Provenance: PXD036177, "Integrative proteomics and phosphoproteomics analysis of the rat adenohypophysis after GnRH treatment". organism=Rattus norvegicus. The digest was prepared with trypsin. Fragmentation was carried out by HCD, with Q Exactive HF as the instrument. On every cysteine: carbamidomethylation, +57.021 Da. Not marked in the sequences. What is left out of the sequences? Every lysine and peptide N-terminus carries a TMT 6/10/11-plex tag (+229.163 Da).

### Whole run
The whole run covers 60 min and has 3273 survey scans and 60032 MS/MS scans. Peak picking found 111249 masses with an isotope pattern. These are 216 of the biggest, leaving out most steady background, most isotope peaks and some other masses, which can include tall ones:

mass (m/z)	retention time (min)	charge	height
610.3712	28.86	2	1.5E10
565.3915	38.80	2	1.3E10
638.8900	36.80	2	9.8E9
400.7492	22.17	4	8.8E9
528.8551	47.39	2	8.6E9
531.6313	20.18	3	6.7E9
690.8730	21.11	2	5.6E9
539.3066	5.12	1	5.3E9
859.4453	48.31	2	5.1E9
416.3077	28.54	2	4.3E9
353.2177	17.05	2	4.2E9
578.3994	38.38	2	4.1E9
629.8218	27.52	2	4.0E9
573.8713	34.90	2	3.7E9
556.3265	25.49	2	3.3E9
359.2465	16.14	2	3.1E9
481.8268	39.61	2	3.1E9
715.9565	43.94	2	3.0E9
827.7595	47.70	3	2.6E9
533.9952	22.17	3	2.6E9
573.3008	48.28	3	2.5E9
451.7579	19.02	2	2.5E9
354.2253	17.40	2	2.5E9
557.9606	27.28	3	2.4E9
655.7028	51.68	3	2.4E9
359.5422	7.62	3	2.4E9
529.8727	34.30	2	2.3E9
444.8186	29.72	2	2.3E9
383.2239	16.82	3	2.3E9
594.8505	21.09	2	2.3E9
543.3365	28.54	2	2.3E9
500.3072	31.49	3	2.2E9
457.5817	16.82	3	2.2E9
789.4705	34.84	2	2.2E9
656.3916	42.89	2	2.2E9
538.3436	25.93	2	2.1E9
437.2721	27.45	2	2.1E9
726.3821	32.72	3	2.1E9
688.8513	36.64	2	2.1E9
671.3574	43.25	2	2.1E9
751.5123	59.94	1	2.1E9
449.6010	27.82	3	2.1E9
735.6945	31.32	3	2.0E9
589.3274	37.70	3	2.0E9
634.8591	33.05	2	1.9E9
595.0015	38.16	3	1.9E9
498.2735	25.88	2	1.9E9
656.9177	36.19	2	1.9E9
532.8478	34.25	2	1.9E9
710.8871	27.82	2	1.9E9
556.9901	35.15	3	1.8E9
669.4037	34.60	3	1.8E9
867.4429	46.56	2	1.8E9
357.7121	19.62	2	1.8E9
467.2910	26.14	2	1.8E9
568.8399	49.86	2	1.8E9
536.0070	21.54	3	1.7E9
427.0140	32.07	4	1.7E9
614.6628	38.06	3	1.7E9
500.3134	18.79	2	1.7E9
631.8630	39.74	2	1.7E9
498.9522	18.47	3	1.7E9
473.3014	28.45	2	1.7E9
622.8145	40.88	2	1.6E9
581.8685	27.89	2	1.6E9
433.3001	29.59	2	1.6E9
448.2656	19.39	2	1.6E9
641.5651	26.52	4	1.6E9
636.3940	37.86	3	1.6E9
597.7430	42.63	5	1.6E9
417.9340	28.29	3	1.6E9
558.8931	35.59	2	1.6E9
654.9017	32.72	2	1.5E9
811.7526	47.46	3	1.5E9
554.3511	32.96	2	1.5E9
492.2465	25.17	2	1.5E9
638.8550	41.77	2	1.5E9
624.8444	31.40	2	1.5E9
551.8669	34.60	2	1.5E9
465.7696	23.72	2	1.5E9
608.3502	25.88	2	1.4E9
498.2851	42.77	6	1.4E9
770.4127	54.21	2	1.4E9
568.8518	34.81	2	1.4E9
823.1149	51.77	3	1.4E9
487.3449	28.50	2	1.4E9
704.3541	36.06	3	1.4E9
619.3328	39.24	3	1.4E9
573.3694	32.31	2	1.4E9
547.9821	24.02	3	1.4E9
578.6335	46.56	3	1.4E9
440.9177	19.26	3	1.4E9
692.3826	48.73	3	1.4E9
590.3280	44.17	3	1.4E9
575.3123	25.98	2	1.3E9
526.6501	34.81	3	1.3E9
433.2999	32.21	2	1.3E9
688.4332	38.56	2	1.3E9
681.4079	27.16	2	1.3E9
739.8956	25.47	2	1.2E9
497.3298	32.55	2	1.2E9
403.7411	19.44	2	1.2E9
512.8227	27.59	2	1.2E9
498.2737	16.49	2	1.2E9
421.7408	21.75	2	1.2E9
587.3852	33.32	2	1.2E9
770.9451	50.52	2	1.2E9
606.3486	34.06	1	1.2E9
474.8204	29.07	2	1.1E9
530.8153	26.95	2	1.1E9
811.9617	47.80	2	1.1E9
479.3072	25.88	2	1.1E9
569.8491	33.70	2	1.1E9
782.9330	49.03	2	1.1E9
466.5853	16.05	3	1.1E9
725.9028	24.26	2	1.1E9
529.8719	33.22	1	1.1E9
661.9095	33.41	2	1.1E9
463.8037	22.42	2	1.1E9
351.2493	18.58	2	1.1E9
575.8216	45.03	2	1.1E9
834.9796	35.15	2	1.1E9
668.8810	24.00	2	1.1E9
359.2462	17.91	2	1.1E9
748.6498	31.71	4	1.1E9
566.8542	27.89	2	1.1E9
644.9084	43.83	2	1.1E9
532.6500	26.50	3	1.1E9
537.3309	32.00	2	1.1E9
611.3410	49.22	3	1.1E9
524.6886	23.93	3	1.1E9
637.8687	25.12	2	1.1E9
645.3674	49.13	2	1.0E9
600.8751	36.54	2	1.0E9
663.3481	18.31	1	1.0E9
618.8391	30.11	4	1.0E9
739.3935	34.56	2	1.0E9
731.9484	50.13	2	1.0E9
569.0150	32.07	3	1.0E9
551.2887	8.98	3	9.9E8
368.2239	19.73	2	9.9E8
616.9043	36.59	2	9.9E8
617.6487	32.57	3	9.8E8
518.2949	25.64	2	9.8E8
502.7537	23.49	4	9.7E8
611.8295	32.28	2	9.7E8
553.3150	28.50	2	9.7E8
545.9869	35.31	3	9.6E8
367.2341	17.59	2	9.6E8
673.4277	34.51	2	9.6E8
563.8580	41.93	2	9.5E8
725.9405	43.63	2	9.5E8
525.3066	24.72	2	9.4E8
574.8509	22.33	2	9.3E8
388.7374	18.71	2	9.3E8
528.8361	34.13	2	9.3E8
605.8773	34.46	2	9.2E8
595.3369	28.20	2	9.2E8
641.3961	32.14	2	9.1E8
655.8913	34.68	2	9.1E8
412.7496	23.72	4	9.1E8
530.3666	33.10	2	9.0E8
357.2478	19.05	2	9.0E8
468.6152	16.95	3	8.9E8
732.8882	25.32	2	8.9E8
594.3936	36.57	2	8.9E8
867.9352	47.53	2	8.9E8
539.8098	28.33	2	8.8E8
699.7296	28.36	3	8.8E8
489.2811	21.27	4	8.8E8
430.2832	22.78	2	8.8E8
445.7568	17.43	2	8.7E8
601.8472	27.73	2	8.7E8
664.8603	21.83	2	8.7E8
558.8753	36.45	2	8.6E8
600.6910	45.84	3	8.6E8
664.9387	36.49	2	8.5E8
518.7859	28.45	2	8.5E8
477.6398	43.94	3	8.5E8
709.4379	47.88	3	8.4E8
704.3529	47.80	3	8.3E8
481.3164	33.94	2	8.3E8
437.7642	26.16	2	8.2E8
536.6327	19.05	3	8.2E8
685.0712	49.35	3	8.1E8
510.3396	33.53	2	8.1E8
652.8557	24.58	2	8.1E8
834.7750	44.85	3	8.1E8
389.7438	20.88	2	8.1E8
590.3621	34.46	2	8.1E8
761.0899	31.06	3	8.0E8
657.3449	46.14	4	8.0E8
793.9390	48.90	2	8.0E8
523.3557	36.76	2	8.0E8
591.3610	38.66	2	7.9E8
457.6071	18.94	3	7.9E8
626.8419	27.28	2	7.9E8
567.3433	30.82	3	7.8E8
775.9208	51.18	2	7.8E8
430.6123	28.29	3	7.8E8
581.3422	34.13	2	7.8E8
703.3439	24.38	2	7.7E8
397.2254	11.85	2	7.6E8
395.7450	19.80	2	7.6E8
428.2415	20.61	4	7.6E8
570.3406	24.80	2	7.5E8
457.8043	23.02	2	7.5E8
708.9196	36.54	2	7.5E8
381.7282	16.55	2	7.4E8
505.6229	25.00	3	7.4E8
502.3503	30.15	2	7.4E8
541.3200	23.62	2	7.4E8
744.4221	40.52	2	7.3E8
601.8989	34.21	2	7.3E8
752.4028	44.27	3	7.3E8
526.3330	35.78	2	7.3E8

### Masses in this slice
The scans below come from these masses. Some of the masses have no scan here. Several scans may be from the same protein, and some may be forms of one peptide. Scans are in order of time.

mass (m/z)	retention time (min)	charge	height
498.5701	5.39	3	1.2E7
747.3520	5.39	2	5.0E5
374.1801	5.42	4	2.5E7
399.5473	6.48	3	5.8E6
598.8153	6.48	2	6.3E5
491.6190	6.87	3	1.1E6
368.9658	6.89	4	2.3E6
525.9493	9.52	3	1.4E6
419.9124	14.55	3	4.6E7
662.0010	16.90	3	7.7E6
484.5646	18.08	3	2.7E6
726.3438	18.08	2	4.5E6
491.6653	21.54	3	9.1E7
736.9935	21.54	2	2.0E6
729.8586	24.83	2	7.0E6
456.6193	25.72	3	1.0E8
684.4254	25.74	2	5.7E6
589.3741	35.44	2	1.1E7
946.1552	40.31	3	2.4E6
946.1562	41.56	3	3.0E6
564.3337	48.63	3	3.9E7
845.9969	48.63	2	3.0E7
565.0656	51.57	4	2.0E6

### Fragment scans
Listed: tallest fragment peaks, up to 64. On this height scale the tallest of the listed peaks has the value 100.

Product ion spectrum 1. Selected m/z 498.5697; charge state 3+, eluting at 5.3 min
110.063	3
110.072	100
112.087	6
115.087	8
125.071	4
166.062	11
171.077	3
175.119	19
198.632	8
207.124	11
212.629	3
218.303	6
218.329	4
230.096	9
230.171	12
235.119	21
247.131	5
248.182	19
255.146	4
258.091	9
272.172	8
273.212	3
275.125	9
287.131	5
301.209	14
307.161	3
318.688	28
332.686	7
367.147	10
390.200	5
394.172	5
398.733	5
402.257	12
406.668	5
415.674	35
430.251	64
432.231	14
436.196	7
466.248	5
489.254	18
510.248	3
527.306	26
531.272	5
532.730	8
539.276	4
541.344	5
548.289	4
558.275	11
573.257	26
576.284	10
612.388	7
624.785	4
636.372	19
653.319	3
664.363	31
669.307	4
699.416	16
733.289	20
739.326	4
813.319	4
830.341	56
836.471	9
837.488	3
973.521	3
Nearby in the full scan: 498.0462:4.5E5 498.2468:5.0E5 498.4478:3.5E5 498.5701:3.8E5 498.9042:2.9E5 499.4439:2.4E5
Annotation: 175.12 [y1] | 436.20 [y3] | 573.26 [y4] | 287.13 [y4++] | 733.29 [y5] | 367.15 [y5++] | 830.34 [y6] | 415.67 [y6++] | 532.73 [y8++] | 301.21 [b1] | 430.25 [b2] | 527.31 [b3] | 664.36 [b4] | 332.69 [b4++] | 813.32 [y6-NH3] | 406.67 [y6-H2O++] | 273.21 [a1] | 402.26 [a2] | 636.37 [a4] | 207.12 [int. PH-CO] | 230.10 [int. PC-CO] | 235.12 [int. PH] | 258.09 [int. PC] | 110.07 [imm H] | 112.09 [imm R-NH3] | 230.17 [whole tag]
Peptide candidates:
  AEPHPCHTCR (confidence 99%)

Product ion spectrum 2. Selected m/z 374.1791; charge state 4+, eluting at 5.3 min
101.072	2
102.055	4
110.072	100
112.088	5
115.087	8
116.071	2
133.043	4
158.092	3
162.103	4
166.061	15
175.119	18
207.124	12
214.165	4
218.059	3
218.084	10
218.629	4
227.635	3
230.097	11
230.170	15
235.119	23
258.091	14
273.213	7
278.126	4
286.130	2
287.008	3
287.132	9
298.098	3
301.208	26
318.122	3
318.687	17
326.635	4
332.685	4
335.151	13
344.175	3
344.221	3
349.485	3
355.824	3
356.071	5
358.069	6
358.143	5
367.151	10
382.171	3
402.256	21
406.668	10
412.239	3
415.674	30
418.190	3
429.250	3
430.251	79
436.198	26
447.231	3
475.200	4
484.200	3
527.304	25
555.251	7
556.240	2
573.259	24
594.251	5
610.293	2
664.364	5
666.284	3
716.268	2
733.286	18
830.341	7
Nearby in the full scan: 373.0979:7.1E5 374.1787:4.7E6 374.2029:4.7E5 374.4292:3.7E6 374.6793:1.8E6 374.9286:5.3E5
Same neutral mass as scan 1, in a different charge state and at about the same time. Shared peaks include that scan's y1, y3, y4, y4++, y5, y5++, y6 and y6++.
Annotation: 175.12 [y1] | 335.15 [y2] | 436.20 [y3] | 573.26 [y4] | 287.13 [y4++] | 733.29 [y5] | 367.15 [y5++] | 830.34 [y6] | 415.67 [y6++] | 484.20 [y7++] | 301.21 [b1] | 430.25 [b2] | 527.30 [b3] | 664.36 [b4] | 332.69 [b4++] | 158.09 [y1-NH3] | 318.12 [y2-NH3] | 418.19 [y3-H2O] | 555.25 [y4-H2O] | 278.13 [y4-H2O++] | 716.27 [y5-NH3] | 358.14 [y5-H2O++] | 406.67 [y6-H2O++] | 475.20 [y7-H2O++] | 412.24 [b2-H2O] | 273.21 [a1] | 402.26 [a2] | 207.12 [int. PH-CO] | 230.10 [int. PC-CO] | 235.12 [int. PH] | 258.09 [int. PC] | 298.10 [int. CH] | 102.06 [imm E] | 110.07 [imm H] | 112.09 [imm R-NH3] | 133.04 [imm C(cam)] | 230.17 [whole tag]
Peptide candidates:
  AEPHPCHTCR (confidence 99%)

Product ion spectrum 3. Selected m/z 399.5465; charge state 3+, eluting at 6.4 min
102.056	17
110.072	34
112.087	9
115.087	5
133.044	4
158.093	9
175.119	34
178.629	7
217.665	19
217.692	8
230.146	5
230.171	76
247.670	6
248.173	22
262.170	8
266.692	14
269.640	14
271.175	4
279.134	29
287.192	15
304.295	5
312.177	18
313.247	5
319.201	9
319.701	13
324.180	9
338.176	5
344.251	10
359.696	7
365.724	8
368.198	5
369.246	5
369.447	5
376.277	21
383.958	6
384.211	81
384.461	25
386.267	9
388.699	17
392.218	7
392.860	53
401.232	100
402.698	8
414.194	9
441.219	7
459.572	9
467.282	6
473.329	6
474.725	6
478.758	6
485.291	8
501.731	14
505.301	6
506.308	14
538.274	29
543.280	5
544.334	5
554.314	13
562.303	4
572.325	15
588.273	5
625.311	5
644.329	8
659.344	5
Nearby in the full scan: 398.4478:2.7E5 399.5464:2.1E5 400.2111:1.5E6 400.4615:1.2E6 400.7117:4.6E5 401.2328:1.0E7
Annotation: 175.12 [y1] | 312.18 [y2] | 441.22 [y3] | 538.27 [y4] | 269.64 [y4++] | 625.31 [y5] | 287.19 [b1] | 485.29 [b3] | 572.33 [b4] | 158.09 [y1-NH3] | 467.28 [b3-H2O] | 554.31 [b4-H2O] | 102.06 [imm E] | 110.07 [imm H] | 112.09 [imm R-NH3] | 230.17 [whole tag]
Peptide candidates:
  GPTSSPEHR (confidence 99%)

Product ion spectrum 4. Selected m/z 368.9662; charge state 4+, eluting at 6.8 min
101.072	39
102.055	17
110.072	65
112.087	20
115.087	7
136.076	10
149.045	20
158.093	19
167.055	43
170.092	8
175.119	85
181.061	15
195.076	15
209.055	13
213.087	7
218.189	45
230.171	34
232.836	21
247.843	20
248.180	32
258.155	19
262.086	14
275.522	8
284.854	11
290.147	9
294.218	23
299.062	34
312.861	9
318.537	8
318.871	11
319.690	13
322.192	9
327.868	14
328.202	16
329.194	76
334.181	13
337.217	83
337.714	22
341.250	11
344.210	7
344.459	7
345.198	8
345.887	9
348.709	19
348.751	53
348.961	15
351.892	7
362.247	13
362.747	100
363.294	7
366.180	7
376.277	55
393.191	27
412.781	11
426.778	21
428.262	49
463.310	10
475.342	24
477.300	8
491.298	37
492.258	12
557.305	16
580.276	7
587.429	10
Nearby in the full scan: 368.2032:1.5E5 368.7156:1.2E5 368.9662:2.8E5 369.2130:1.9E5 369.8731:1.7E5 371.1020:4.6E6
Annotation: 175.12 [y1] | 393.19 [y3] | 492.26 [y4] | 587.43 [b1] | 294.22 [b1++] | 362.75 [b2++] | 426.78 [b3++] | 284.85 [b3+++] | 491.30 [b4++] | 327.87 [b4+++] | 158.09 [y1-NH3] | 258.16 [y2-CH4SO] | 329.19 [y3-CH4SO] | 428.26 [y4-CH4SO] | 557.31 [y5-CH4SO] | 366.18 [y6-H2O++] | 101.07 [imm Q] | 102.06 [imm E] | 110.07 [imm H] | 112.09 [imm R-NH3] | 230.17 [whole tag] | 328.20 [b4+++ isotope]
Peptide candidates:
  KHQEVAM(ox)R (confidence 99%)

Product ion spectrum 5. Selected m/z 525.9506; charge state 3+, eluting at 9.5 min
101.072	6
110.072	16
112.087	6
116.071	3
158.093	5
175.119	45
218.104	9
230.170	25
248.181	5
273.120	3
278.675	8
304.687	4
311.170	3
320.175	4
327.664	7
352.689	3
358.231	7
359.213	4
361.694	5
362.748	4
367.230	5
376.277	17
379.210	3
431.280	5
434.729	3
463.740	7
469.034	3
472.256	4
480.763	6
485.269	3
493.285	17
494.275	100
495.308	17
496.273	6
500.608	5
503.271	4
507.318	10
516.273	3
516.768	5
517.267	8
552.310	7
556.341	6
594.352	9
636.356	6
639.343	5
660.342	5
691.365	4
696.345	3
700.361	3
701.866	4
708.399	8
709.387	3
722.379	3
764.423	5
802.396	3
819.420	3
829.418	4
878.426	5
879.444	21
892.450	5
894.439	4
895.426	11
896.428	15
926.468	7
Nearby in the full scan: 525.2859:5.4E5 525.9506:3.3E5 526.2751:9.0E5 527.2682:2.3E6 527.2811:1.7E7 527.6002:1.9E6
Annotation: 376.28 [y1] | 507.32 [y2] | 594.35 [y3] | 708.40 [y4] | 367.23 [b1] | 552.31 [b4] | 639.34 [b5] | 320.18 [b5++] | 434.73 [b7++] | 691.37 [y4-NH3] | 819.42 [y5-NH3] | 311.17 [b5-H2O++] | 722.38 [b6-H2O] | 361.69 [b6-H2O++] | 101.07 [imm Q] | 110.07 [imm H] | 230.17 [whole tag]
Peptide candidates:
  HAGGSTQNSMK (confidence 99%)

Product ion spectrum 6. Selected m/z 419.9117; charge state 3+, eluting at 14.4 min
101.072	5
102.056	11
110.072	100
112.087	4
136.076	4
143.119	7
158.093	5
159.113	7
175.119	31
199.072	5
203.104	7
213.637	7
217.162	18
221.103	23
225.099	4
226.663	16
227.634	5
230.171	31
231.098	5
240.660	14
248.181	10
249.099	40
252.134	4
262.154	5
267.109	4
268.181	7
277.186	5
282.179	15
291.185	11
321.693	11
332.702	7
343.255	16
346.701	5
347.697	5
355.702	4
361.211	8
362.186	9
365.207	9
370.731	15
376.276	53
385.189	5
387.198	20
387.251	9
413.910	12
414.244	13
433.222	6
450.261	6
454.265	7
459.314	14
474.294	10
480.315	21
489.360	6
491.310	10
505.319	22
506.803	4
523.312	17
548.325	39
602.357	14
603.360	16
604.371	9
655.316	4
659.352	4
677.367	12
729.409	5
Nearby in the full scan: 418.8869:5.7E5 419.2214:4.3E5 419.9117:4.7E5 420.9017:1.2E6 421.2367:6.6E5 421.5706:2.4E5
Annotation: 376.28 [y1] | 489.36 [y2] | 454.27 [b2] | 227.63 [b2++] | 385.19 [b5++] | 413.91 [prec-H2O+++] | 102.06 [imm E] | 110.07 [imm H] | 230.17 [whole tag] | 414.24 [prec-H2O+++ isotope]
Peptide candidates:
  SHAEDLK (confidence 75%)
  anything else (confidence 25%)

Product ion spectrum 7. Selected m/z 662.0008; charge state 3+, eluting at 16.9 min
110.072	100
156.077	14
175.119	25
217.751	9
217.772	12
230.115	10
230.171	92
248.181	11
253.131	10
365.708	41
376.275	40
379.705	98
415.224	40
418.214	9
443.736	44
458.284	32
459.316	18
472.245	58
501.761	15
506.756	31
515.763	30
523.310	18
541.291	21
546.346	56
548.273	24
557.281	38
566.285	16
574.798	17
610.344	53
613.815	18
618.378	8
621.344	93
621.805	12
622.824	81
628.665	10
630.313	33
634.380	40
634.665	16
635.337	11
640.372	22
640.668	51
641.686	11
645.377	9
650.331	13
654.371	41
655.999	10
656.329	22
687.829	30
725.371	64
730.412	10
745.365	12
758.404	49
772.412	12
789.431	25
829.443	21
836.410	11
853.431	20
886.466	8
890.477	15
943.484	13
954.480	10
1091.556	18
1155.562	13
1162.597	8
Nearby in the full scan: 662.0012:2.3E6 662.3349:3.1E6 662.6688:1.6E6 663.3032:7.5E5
Annotation: 376.28 [y1] | 523.31 [y2] | 610.34 [y3] | 725.37 [y4] | 853.43 [y5] | 954.48 [y6] | 1155.56 [y9] | 458.28 [b2] | 621.34 [b3] | 758.40 [b4] | 379.71 [b4++] | 829.44 [b5] | 415.22 [b5++] | 886.47 [b6] | 443.74 [b6++] | 943.48 [b7] | 472.25 [b7++] | 515.76 [b8++] | 566.29 [b9++] | 630.31 [b10++] | 687.83 [b11++] | 459.32 [y2-CH4SO] | 546.35 [y3-CH4SO] | 789.43 [y5-CH4SO] | 836.41 [y5-NH3] | 418.21 [y5-H2O++] | 890.48 [y6-CH4SO] | 1091.56 [y9-CH4SO] | 1162.60 [y10-CH4SO] | 506.76 [b8-H2O++] | 557.28 [b9-H2O++] | 621.81 [b10-NH3++] | 730.41 [a4] | 640.67 [prec-CH4SO+++] | 656.00 [prec-H2O+++] | 656.33 [prec-NH3+++] | 230.12 [int. TQ] | 110.07 [imm H] | 230.17 [whole tag]
Peptide candidates:
  VEYHAGGSTQN(deam)SM(ox)K (confidence 99%)

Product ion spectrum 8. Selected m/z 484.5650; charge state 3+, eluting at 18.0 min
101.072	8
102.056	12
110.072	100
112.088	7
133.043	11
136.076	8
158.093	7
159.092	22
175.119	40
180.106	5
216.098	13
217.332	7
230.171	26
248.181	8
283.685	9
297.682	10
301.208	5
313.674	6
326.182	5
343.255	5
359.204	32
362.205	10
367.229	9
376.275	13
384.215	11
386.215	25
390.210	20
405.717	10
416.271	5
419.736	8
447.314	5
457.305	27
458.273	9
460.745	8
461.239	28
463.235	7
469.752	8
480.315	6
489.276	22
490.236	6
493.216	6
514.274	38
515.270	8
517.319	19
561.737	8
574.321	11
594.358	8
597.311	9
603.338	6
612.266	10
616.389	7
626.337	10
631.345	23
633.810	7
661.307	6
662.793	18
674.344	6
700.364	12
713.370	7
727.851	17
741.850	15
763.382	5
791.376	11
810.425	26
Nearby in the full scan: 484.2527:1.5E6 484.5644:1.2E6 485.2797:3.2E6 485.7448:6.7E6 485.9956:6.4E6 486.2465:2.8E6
Annotation: 175.12 [y1] | 386.22 [y4] | 514.27 [y6] | 661.31 [y7] | 301.21 [b1] | 461.24 [b2] | 574.32 [b3] | 631.35 [b4] | 791.38 [b5] | 158.09 [y1-NH3] | 597.31 [y7-CH4SO] | 763.38 [a5] | 463.24 [prec-CH4SO+++] | 112.09 [imm R-NH3] | 133.04 [imm C(cam)] | 230.17 [whole tag]
Peptide candidates:
  ACLGCM(ox)GAGPGR (confidence 99%)
Probable co-eluting peptide: INHESQWPSHVSQR, 4+, precursor 484.25. Ions: 390.21 [y3] | 489.28 [y4] | 594.36 [b3] | 626.34 [y5] | 713.37 [y6] | 810.43 [y7]

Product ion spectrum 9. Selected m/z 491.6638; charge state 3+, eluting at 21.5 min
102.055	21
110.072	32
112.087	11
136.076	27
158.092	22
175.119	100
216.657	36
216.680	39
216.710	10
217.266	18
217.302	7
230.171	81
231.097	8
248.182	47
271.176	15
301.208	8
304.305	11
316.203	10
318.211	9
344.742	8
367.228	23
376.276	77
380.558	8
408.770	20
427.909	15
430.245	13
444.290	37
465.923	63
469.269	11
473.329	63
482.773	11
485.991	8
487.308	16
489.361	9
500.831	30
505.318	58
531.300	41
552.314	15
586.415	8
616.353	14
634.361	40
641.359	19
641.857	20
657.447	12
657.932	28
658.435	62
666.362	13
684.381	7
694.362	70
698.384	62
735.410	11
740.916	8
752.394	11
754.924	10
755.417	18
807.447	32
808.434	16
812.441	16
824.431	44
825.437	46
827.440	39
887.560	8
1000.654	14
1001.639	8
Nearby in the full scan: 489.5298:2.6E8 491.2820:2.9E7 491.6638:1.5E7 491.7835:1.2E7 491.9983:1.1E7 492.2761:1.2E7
Annotation: 376.28 [y1] | 473.33 [y2] | 586.42 [y3] | 657.45 [y4] | 344.74 [b2++] | 408.77 [b3++] | 444.29 [b4++] | 1000.65 [b5] | 500.83 [b5++] | 485.99 [prec-NH3+++] | 230.17 [whole tag]
Peptide candidates:
  KTQALPK (confidence 99%)

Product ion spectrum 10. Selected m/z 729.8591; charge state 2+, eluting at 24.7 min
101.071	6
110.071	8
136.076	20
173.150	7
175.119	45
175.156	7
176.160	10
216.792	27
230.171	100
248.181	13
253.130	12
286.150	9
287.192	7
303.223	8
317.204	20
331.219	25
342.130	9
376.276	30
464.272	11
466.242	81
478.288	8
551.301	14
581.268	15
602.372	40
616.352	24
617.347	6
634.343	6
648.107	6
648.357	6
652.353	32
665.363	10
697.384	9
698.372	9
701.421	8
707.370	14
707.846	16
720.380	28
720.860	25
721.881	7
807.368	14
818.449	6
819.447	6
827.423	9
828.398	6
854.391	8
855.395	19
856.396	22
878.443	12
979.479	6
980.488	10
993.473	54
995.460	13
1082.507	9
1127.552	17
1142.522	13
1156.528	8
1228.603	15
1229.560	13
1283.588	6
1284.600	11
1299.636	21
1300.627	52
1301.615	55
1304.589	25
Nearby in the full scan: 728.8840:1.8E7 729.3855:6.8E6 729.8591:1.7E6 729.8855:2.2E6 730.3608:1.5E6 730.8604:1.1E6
Annotation: 175.12 [y1] | 466.24 [y3] | 581.27 [y4] | 807.37 [y6] | 1142.52 [y9] | 317.20 [b1] | 464.27 [b2] | 551.30 [b3] | 652.35 [b4] | 878.44 [b6] | 993.47 [b7] | 1156.53 [b8] | 1284.60 [b9] | 286.15 [y2-NH3] | 634.34 [b4-H2O] | 720.86 [prec-H2O++] | 342.13 [int. PED] | 101.07 [imm Q] | 136.08 [imm Y] | 230.17 [whole tag]
Peptide candidates:
  SFSTPEDYQR (confidence 99%)

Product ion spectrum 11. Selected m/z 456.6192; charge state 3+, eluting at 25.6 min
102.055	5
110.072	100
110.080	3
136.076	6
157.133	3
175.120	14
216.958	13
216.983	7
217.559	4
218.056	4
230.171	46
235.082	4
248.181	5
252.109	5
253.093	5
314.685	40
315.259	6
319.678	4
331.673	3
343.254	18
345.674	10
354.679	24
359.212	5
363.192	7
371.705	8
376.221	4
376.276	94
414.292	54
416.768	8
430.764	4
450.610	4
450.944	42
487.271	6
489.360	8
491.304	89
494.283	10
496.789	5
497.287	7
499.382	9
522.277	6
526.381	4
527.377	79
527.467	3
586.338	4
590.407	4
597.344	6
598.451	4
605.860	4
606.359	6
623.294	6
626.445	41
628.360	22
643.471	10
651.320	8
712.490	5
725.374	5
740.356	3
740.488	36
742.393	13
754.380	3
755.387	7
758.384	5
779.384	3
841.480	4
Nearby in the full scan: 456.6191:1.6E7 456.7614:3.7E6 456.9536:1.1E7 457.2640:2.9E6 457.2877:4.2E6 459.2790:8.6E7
Annotation: 376.28 [y1] | 491.30 [y2] | 628.36 [y3] | 314.69 [y3++] | 371.71 [y4++] | 841.48 [y5] | 343.25 [b1] | 414.29 [b2] | 527.38 [b3] | 626.45 [b4] | 740.49 [b5] | 496.79 [b7++] | 725.37 [y4-NH3] | 363.19 [y4-NH3++] | 430.76 [b6-NH3++] | 315.26 [a1] | 499.38 [a3] | 598.45 [a4] | 712.49 [a5] | 450.94 [prec-NH3+++] | 252.11 [int. NH] | 253.09 [int. HD] | 110.07 [imm H] | 230.17 [whole tag]
Peptide candidates:
  IAIVNHDK (confidence 99%)

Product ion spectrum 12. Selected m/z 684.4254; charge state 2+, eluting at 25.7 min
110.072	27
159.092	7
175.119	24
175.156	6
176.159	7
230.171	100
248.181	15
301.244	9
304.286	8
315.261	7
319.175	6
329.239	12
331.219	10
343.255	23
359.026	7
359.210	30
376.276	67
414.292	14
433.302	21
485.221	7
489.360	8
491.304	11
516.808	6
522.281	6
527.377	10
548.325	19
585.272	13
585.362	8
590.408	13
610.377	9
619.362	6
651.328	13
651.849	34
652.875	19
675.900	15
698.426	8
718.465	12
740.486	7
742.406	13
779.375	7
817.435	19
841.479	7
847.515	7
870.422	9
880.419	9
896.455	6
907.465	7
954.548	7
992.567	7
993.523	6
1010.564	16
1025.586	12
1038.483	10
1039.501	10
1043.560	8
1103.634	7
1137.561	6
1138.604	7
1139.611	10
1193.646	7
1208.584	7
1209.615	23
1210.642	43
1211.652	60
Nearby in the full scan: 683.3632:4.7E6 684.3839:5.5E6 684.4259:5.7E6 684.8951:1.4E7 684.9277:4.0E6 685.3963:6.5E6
Same neutral mass as scan 11, at another charge and at about the same time. The peaks in common include scan 11's b1, b2, b3, b5, y1, y2 and y5.
Annotation: 376.28 [y1] | 491.30 [y2] | 742.41 [y4] | 841.48 [y5] | 954.55 [y6] | 1025.59 [y7] | 343.26 [b1] | 414.29 [b2] | 527.38 [b3] | 740.49 [b5] | 992.57 [b7] | 315.26 [a1] | 110.07 [imm H] | 230.17 [whole tag]
Peptide candidates:
  IAIVNHDK (confidence 99%)

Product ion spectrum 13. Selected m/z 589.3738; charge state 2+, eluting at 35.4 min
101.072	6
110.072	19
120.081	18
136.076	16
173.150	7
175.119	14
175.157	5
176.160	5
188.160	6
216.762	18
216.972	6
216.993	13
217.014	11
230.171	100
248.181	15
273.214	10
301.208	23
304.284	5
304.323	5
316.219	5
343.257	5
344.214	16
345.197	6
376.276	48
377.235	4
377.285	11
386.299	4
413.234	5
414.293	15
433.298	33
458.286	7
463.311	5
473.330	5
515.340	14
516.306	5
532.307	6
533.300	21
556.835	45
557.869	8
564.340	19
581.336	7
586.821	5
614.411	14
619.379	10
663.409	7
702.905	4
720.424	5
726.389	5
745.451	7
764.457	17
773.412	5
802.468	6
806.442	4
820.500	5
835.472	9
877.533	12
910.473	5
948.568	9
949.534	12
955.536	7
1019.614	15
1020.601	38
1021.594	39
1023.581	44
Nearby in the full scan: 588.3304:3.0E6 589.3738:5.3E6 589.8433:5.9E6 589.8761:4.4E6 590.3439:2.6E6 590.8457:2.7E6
Annotation: 376.28 [y1] | 433.30 [y2] | 564.34 [y3] | 663.41 [y4] | 764.46 [y5] | 877.53 [y6] | 301.21 [b1] | 414.29 [b2] | 515.34 [b3] | 614.41 [b4] | 745.45 [b5] | 802.47 [b6] | 273.21 [a1] | 386.30 [a2] | 230.17 [whole tag]
Peptide candidates:
  ALTVMGK (confidence 99%)

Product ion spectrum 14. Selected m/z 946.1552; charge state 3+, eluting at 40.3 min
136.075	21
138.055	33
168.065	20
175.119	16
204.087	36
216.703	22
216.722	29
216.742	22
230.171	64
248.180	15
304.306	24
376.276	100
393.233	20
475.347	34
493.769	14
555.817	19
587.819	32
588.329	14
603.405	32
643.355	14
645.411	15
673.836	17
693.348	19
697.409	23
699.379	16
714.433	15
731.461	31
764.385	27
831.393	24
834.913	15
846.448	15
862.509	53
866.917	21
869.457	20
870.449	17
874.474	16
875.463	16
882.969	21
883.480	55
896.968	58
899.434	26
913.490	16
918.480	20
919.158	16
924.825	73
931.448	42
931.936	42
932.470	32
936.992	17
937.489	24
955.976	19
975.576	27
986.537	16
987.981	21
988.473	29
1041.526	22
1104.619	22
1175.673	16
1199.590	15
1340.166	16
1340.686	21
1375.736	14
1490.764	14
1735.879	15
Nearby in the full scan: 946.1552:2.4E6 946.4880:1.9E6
Annotation: 376.28 [y1] | 475.35 [y2] | 603.41 [y3] | 731.46 [y4] | 862.51 [y5] | 975.58 [y6] | 1104.62 [y7] | 1175.67 [y8] | 588.33 [y8++] | 1375.74 [y10] | 1490.76 [y11] | 587.82 [b7++] | 673.84 [b9++] | 831.39 [b12++] | 866.92 [b13++] | 931.45 [b14++] | 987.98 [b15++] | 714.43 [y4-NH3] | 230.17 [whole tag]
Peptide candidates:
  KNP(ox)GMGN(deam)GDDEAAELMQQVK (confidence 60%)
  KNPGM(ox)GN(deam)GDDEAAELMQQVK (confidence 30%)
  KN(deam)PGM(ox)GNGDDEAAELMQQVK (confidence 5%)
Same sequence; the site is what is uncertain.

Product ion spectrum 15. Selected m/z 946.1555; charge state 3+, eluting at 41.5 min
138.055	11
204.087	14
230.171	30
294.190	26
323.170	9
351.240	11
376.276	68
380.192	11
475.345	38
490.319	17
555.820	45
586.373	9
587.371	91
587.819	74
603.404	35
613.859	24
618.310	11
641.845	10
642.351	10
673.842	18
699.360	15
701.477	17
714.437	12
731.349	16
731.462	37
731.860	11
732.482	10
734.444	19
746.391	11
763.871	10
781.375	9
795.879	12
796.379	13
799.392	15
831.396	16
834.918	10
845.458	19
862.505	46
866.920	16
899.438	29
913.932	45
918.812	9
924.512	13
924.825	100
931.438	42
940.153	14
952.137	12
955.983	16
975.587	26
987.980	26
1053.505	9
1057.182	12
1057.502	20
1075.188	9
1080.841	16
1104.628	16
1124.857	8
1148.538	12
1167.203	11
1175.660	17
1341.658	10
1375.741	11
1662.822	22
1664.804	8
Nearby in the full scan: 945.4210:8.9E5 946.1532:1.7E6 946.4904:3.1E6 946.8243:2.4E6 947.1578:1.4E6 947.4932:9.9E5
Annotation: 376.28 [y1] | 475.35 [y2] | 603.40 [y3] | 731.46 [y4] | 862.51 [y5] | 975.59 [y6] | 1104.63 [y7] | 1175.66 [y8] | 1375.74 [y10] | 1662.82 [y13] | 701.48 [b2] | 351.24 [b2++] | 587.82 [b7++] | 673.84 [b9++] | 795.88 [b11++] | 831.40 [b12++] | 866.92 [b13++] | 931.44 [b14++] | 987.98 [b15++] | 1053.51 [b16++] | 586.37 [y3-NH3] | 714.44 [y4-NH3] | 940.15 [prec-H2O+++] | 230.17 [whole tag] | 796.38 [b11++ isotope]
Peptide candidates:
  KNP(ox)GMGN(deam)GDDEAAELMQQVK (confidence 65%)
  KNPGM(ox)GN(deam)GDDEAAELMQQVK (confidence 30%)
Same sequence; the site is what is uncertain.

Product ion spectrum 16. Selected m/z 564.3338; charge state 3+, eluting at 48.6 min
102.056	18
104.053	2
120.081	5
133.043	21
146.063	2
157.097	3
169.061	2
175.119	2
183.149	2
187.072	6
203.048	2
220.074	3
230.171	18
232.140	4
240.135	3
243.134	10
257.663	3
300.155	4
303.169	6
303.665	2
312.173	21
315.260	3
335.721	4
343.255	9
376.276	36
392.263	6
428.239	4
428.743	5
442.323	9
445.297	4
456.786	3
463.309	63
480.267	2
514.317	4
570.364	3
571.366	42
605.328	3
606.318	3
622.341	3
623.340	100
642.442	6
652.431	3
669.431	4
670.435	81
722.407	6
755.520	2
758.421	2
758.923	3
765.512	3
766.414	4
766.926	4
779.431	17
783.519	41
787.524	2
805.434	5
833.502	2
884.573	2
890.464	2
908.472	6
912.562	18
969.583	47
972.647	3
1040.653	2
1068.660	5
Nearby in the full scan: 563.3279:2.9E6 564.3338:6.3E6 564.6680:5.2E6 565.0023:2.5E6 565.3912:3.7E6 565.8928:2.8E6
Annotation: 376.28 [y1] | 463.31 [y2] | 623.34 [y3] | 312.17 [y3++] | 722.41 [y4] | 779.43 [y5] | 908.47 [y6] | 343.26 [b1] | 442.32 [b2] | 571.37 [b3] | 670.44 [b4] | 783.52 [b5] | 912.56 [b6] | 969.58 [b7] | 1068.66 [b8] | 445.30 [y2-H2O] | 605.33 [y3-H2O] | 606.32 [y3-NH3] | 303.17 [y3-H2O++] | 890.46 [y6-H2O] | 652.43 [b4-H2O] | 765.51 [b5-H2O] | 315.26 [a1] | 642.44 [a4] | 755.52 [a5] | 884.57 [a6] | 1040.65 [a8] | 157.10 [int. GV] | 169.06 [int. EG-H2O] | 187.07 [int. EG] | 243.13 [int. LE] | 300.16 [int. LEG] | 102.06 [imm E] | 133.04 [imm C(cam)] | 230.17 [whole tag]
Peptide candidates:
  LVEVLEGVCSK (confidence 99%)

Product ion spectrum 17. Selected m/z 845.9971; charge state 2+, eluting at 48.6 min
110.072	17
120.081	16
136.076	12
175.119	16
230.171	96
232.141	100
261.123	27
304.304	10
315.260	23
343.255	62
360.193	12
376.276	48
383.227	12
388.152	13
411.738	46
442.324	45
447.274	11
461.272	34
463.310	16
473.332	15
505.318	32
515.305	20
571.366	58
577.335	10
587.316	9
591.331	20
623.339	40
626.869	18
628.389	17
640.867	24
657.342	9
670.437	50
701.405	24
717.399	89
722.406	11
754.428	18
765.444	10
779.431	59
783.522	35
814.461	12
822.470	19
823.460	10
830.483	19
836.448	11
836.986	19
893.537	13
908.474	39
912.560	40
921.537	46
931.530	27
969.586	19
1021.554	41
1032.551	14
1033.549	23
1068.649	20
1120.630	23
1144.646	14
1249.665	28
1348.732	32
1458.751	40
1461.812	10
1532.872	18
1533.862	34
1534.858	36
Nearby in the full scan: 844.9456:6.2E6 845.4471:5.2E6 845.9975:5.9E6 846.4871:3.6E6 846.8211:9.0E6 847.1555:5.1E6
Same neutral mass as scan 16, in a different charge state and at about the same time. The peaks in common include that scan's b7, b8, y1, y2, y3, y4, y5 and y6.
Annotation: 376.28 [y1] | 463.31 [y2] | 623.34 [y3] | 722.41 [y4] | 779.43 [y5] | 908.47 [y6] | 1021.55 [y7] | 1120.63 [y8] | 1249.67 [y9] | 1348.73 [y10] | 343.26 [b1] | 442.32 [b2] | 571.37 [b3] | 670.44 [b4] | 783.52 [b5] | 912.56 [b6] | 969.59 [b7] | 1068.65 [b8] | 315.26 [a1] | 836.99 [prec-H2O++] | 230.17 [whole tag]
Peptide candidates:
  LVEVLEGVCSK (confidence 99%)
Probable co-eluting peptide: GIDIHGVPYVINVTLPDEK, 3+, precursor 846.49. Ions: 505.32 [y2] | 515.31 [b3] | 628.39 [b4] | 717.40 [y4] | 765.44 [b5] | 822.47 [b6] | 830.48 [y5] | 921.54 [b7] | 931.53 [y6] | 1144.65 [y8]

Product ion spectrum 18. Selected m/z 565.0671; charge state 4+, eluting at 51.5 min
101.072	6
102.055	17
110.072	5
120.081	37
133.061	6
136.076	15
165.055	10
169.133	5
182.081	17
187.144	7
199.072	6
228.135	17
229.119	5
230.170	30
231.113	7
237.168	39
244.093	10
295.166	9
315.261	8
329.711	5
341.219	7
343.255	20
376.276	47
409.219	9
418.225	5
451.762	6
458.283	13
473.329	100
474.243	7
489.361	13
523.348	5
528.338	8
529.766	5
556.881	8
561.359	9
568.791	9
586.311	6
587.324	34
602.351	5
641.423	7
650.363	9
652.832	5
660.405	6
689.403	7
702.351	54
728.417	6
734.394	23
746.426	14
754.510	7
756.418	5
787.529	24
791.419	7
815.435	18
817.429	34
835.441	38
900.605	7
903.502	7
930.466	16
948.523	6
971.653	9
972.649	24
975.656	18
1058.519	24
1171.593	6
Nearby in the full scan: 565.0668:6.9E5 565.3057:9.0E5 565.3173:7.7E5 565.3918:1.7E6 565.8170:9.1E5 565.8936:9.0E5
Annotation: 376.28 [y1] | 473.33 [y2] | 237.17 [y2++] | 689.40 [y4] | 746.43 [y5] | 458.28 [b2] | 587.32 [b3] | 702.35 [b4] | 815.44 [b5] | 930.47 [b6] | 1058.52 [b7] | 728.42 [y5-H2O] | 341.22 [int. ILN] | 101.07 [imm Q] | 102.06 [imm E] | 230.17 [whole tag]
Peptide candidates:
  VEEDLDQILNLGSEPK (confidence 99%)

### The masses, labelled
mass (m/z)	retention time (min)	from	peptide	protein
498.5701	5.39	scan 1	AEPHPCHTCR	Creld1
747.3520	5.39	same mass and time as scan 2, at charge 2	AEPHPCHTCR	Creld1
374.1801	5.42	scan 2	AEPHPCHTCR	Creld1
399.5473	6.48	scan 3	GPTSSPEHR	HCLS1-binding protein 3 (A6HAL7)
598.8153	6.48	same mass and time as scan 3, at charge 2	GPTSSPEHR	HCLS1-binding protein 3 (A6HAL7)
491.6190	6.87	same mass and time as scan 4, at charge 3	KHQEVAM(ox)R	HCLS1-binding protein 3 (A6HAL7)
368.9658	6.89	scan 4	KHQEVAM(ox)R	HCLS1-binding protein 3 (A6HAL7)
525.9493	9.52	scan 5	HAGGSTQNSMK	Adk
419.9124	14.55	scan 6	SHAEDLK (uncertain)	Slc4a1, if the peptide is right
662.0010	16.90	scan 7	VEYHAGGSTQN(deam)SM(ox)K	Adk
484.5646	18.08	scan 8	ACLGCM(ox)GAGPGR	Creld1
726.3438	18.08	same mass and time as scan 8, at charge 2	ACLGCM(ox)GAGPGR	Creld1
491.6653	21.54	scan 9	KTQALPK	Adk
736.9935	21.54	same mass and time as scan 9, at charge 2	KTQALPK	Adk
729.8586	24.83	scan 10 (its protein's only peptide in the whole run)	SFSTPEDYQR	Rbm7 (rests on one peptide)
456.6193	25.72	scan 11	IAIVNHDK	Abce1
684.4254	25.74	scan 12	IAIVNHDK	Abce1
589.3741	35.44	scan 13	ALTVMGK	Slc4a1
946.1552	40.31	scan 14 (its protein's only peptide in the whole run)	KNP(ox)GMGN(deam)GDDEAAELMQQVK (site uncertain)	Mapre1 (rests on one peptide)
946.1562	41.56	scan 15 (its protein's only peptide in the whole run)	KNP(ox)GMGN(deam)GDDEAAELMQQVK (site uncertain)	Mapre1 (rests on one peptide)
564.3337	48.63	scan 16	LVEVLEGVCSK	Creld1
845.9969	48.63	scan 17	LVEVLEGVCSK	Creld1
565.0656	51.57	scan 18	VEEDLDQILNLGSEPK	HCLS1-binding protein 3 (A6HAL7)

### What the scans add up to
- Scans 1, 2, 8, 16 and 17: 3 peptides of Protein disulfide isomerase Creld1 (Creld1, Q4V7F2). These scans cover residues 41-50, 90-100 and 277-288 of its 420 residues.
- Scans 3, 4 and 18: 3 peptides of HCLS1-binding protein 3 (RGD1311331_predicted, A6HAL7). These scans cover residues 215-222, 290-298 and 307-322 of its 395 residues.
- Scans 5, 7 and 9: 3 peptides of Adenosine kinase (Adk, Q64640). These scans cover residues 74-87 and 263-269 of its 361 residues.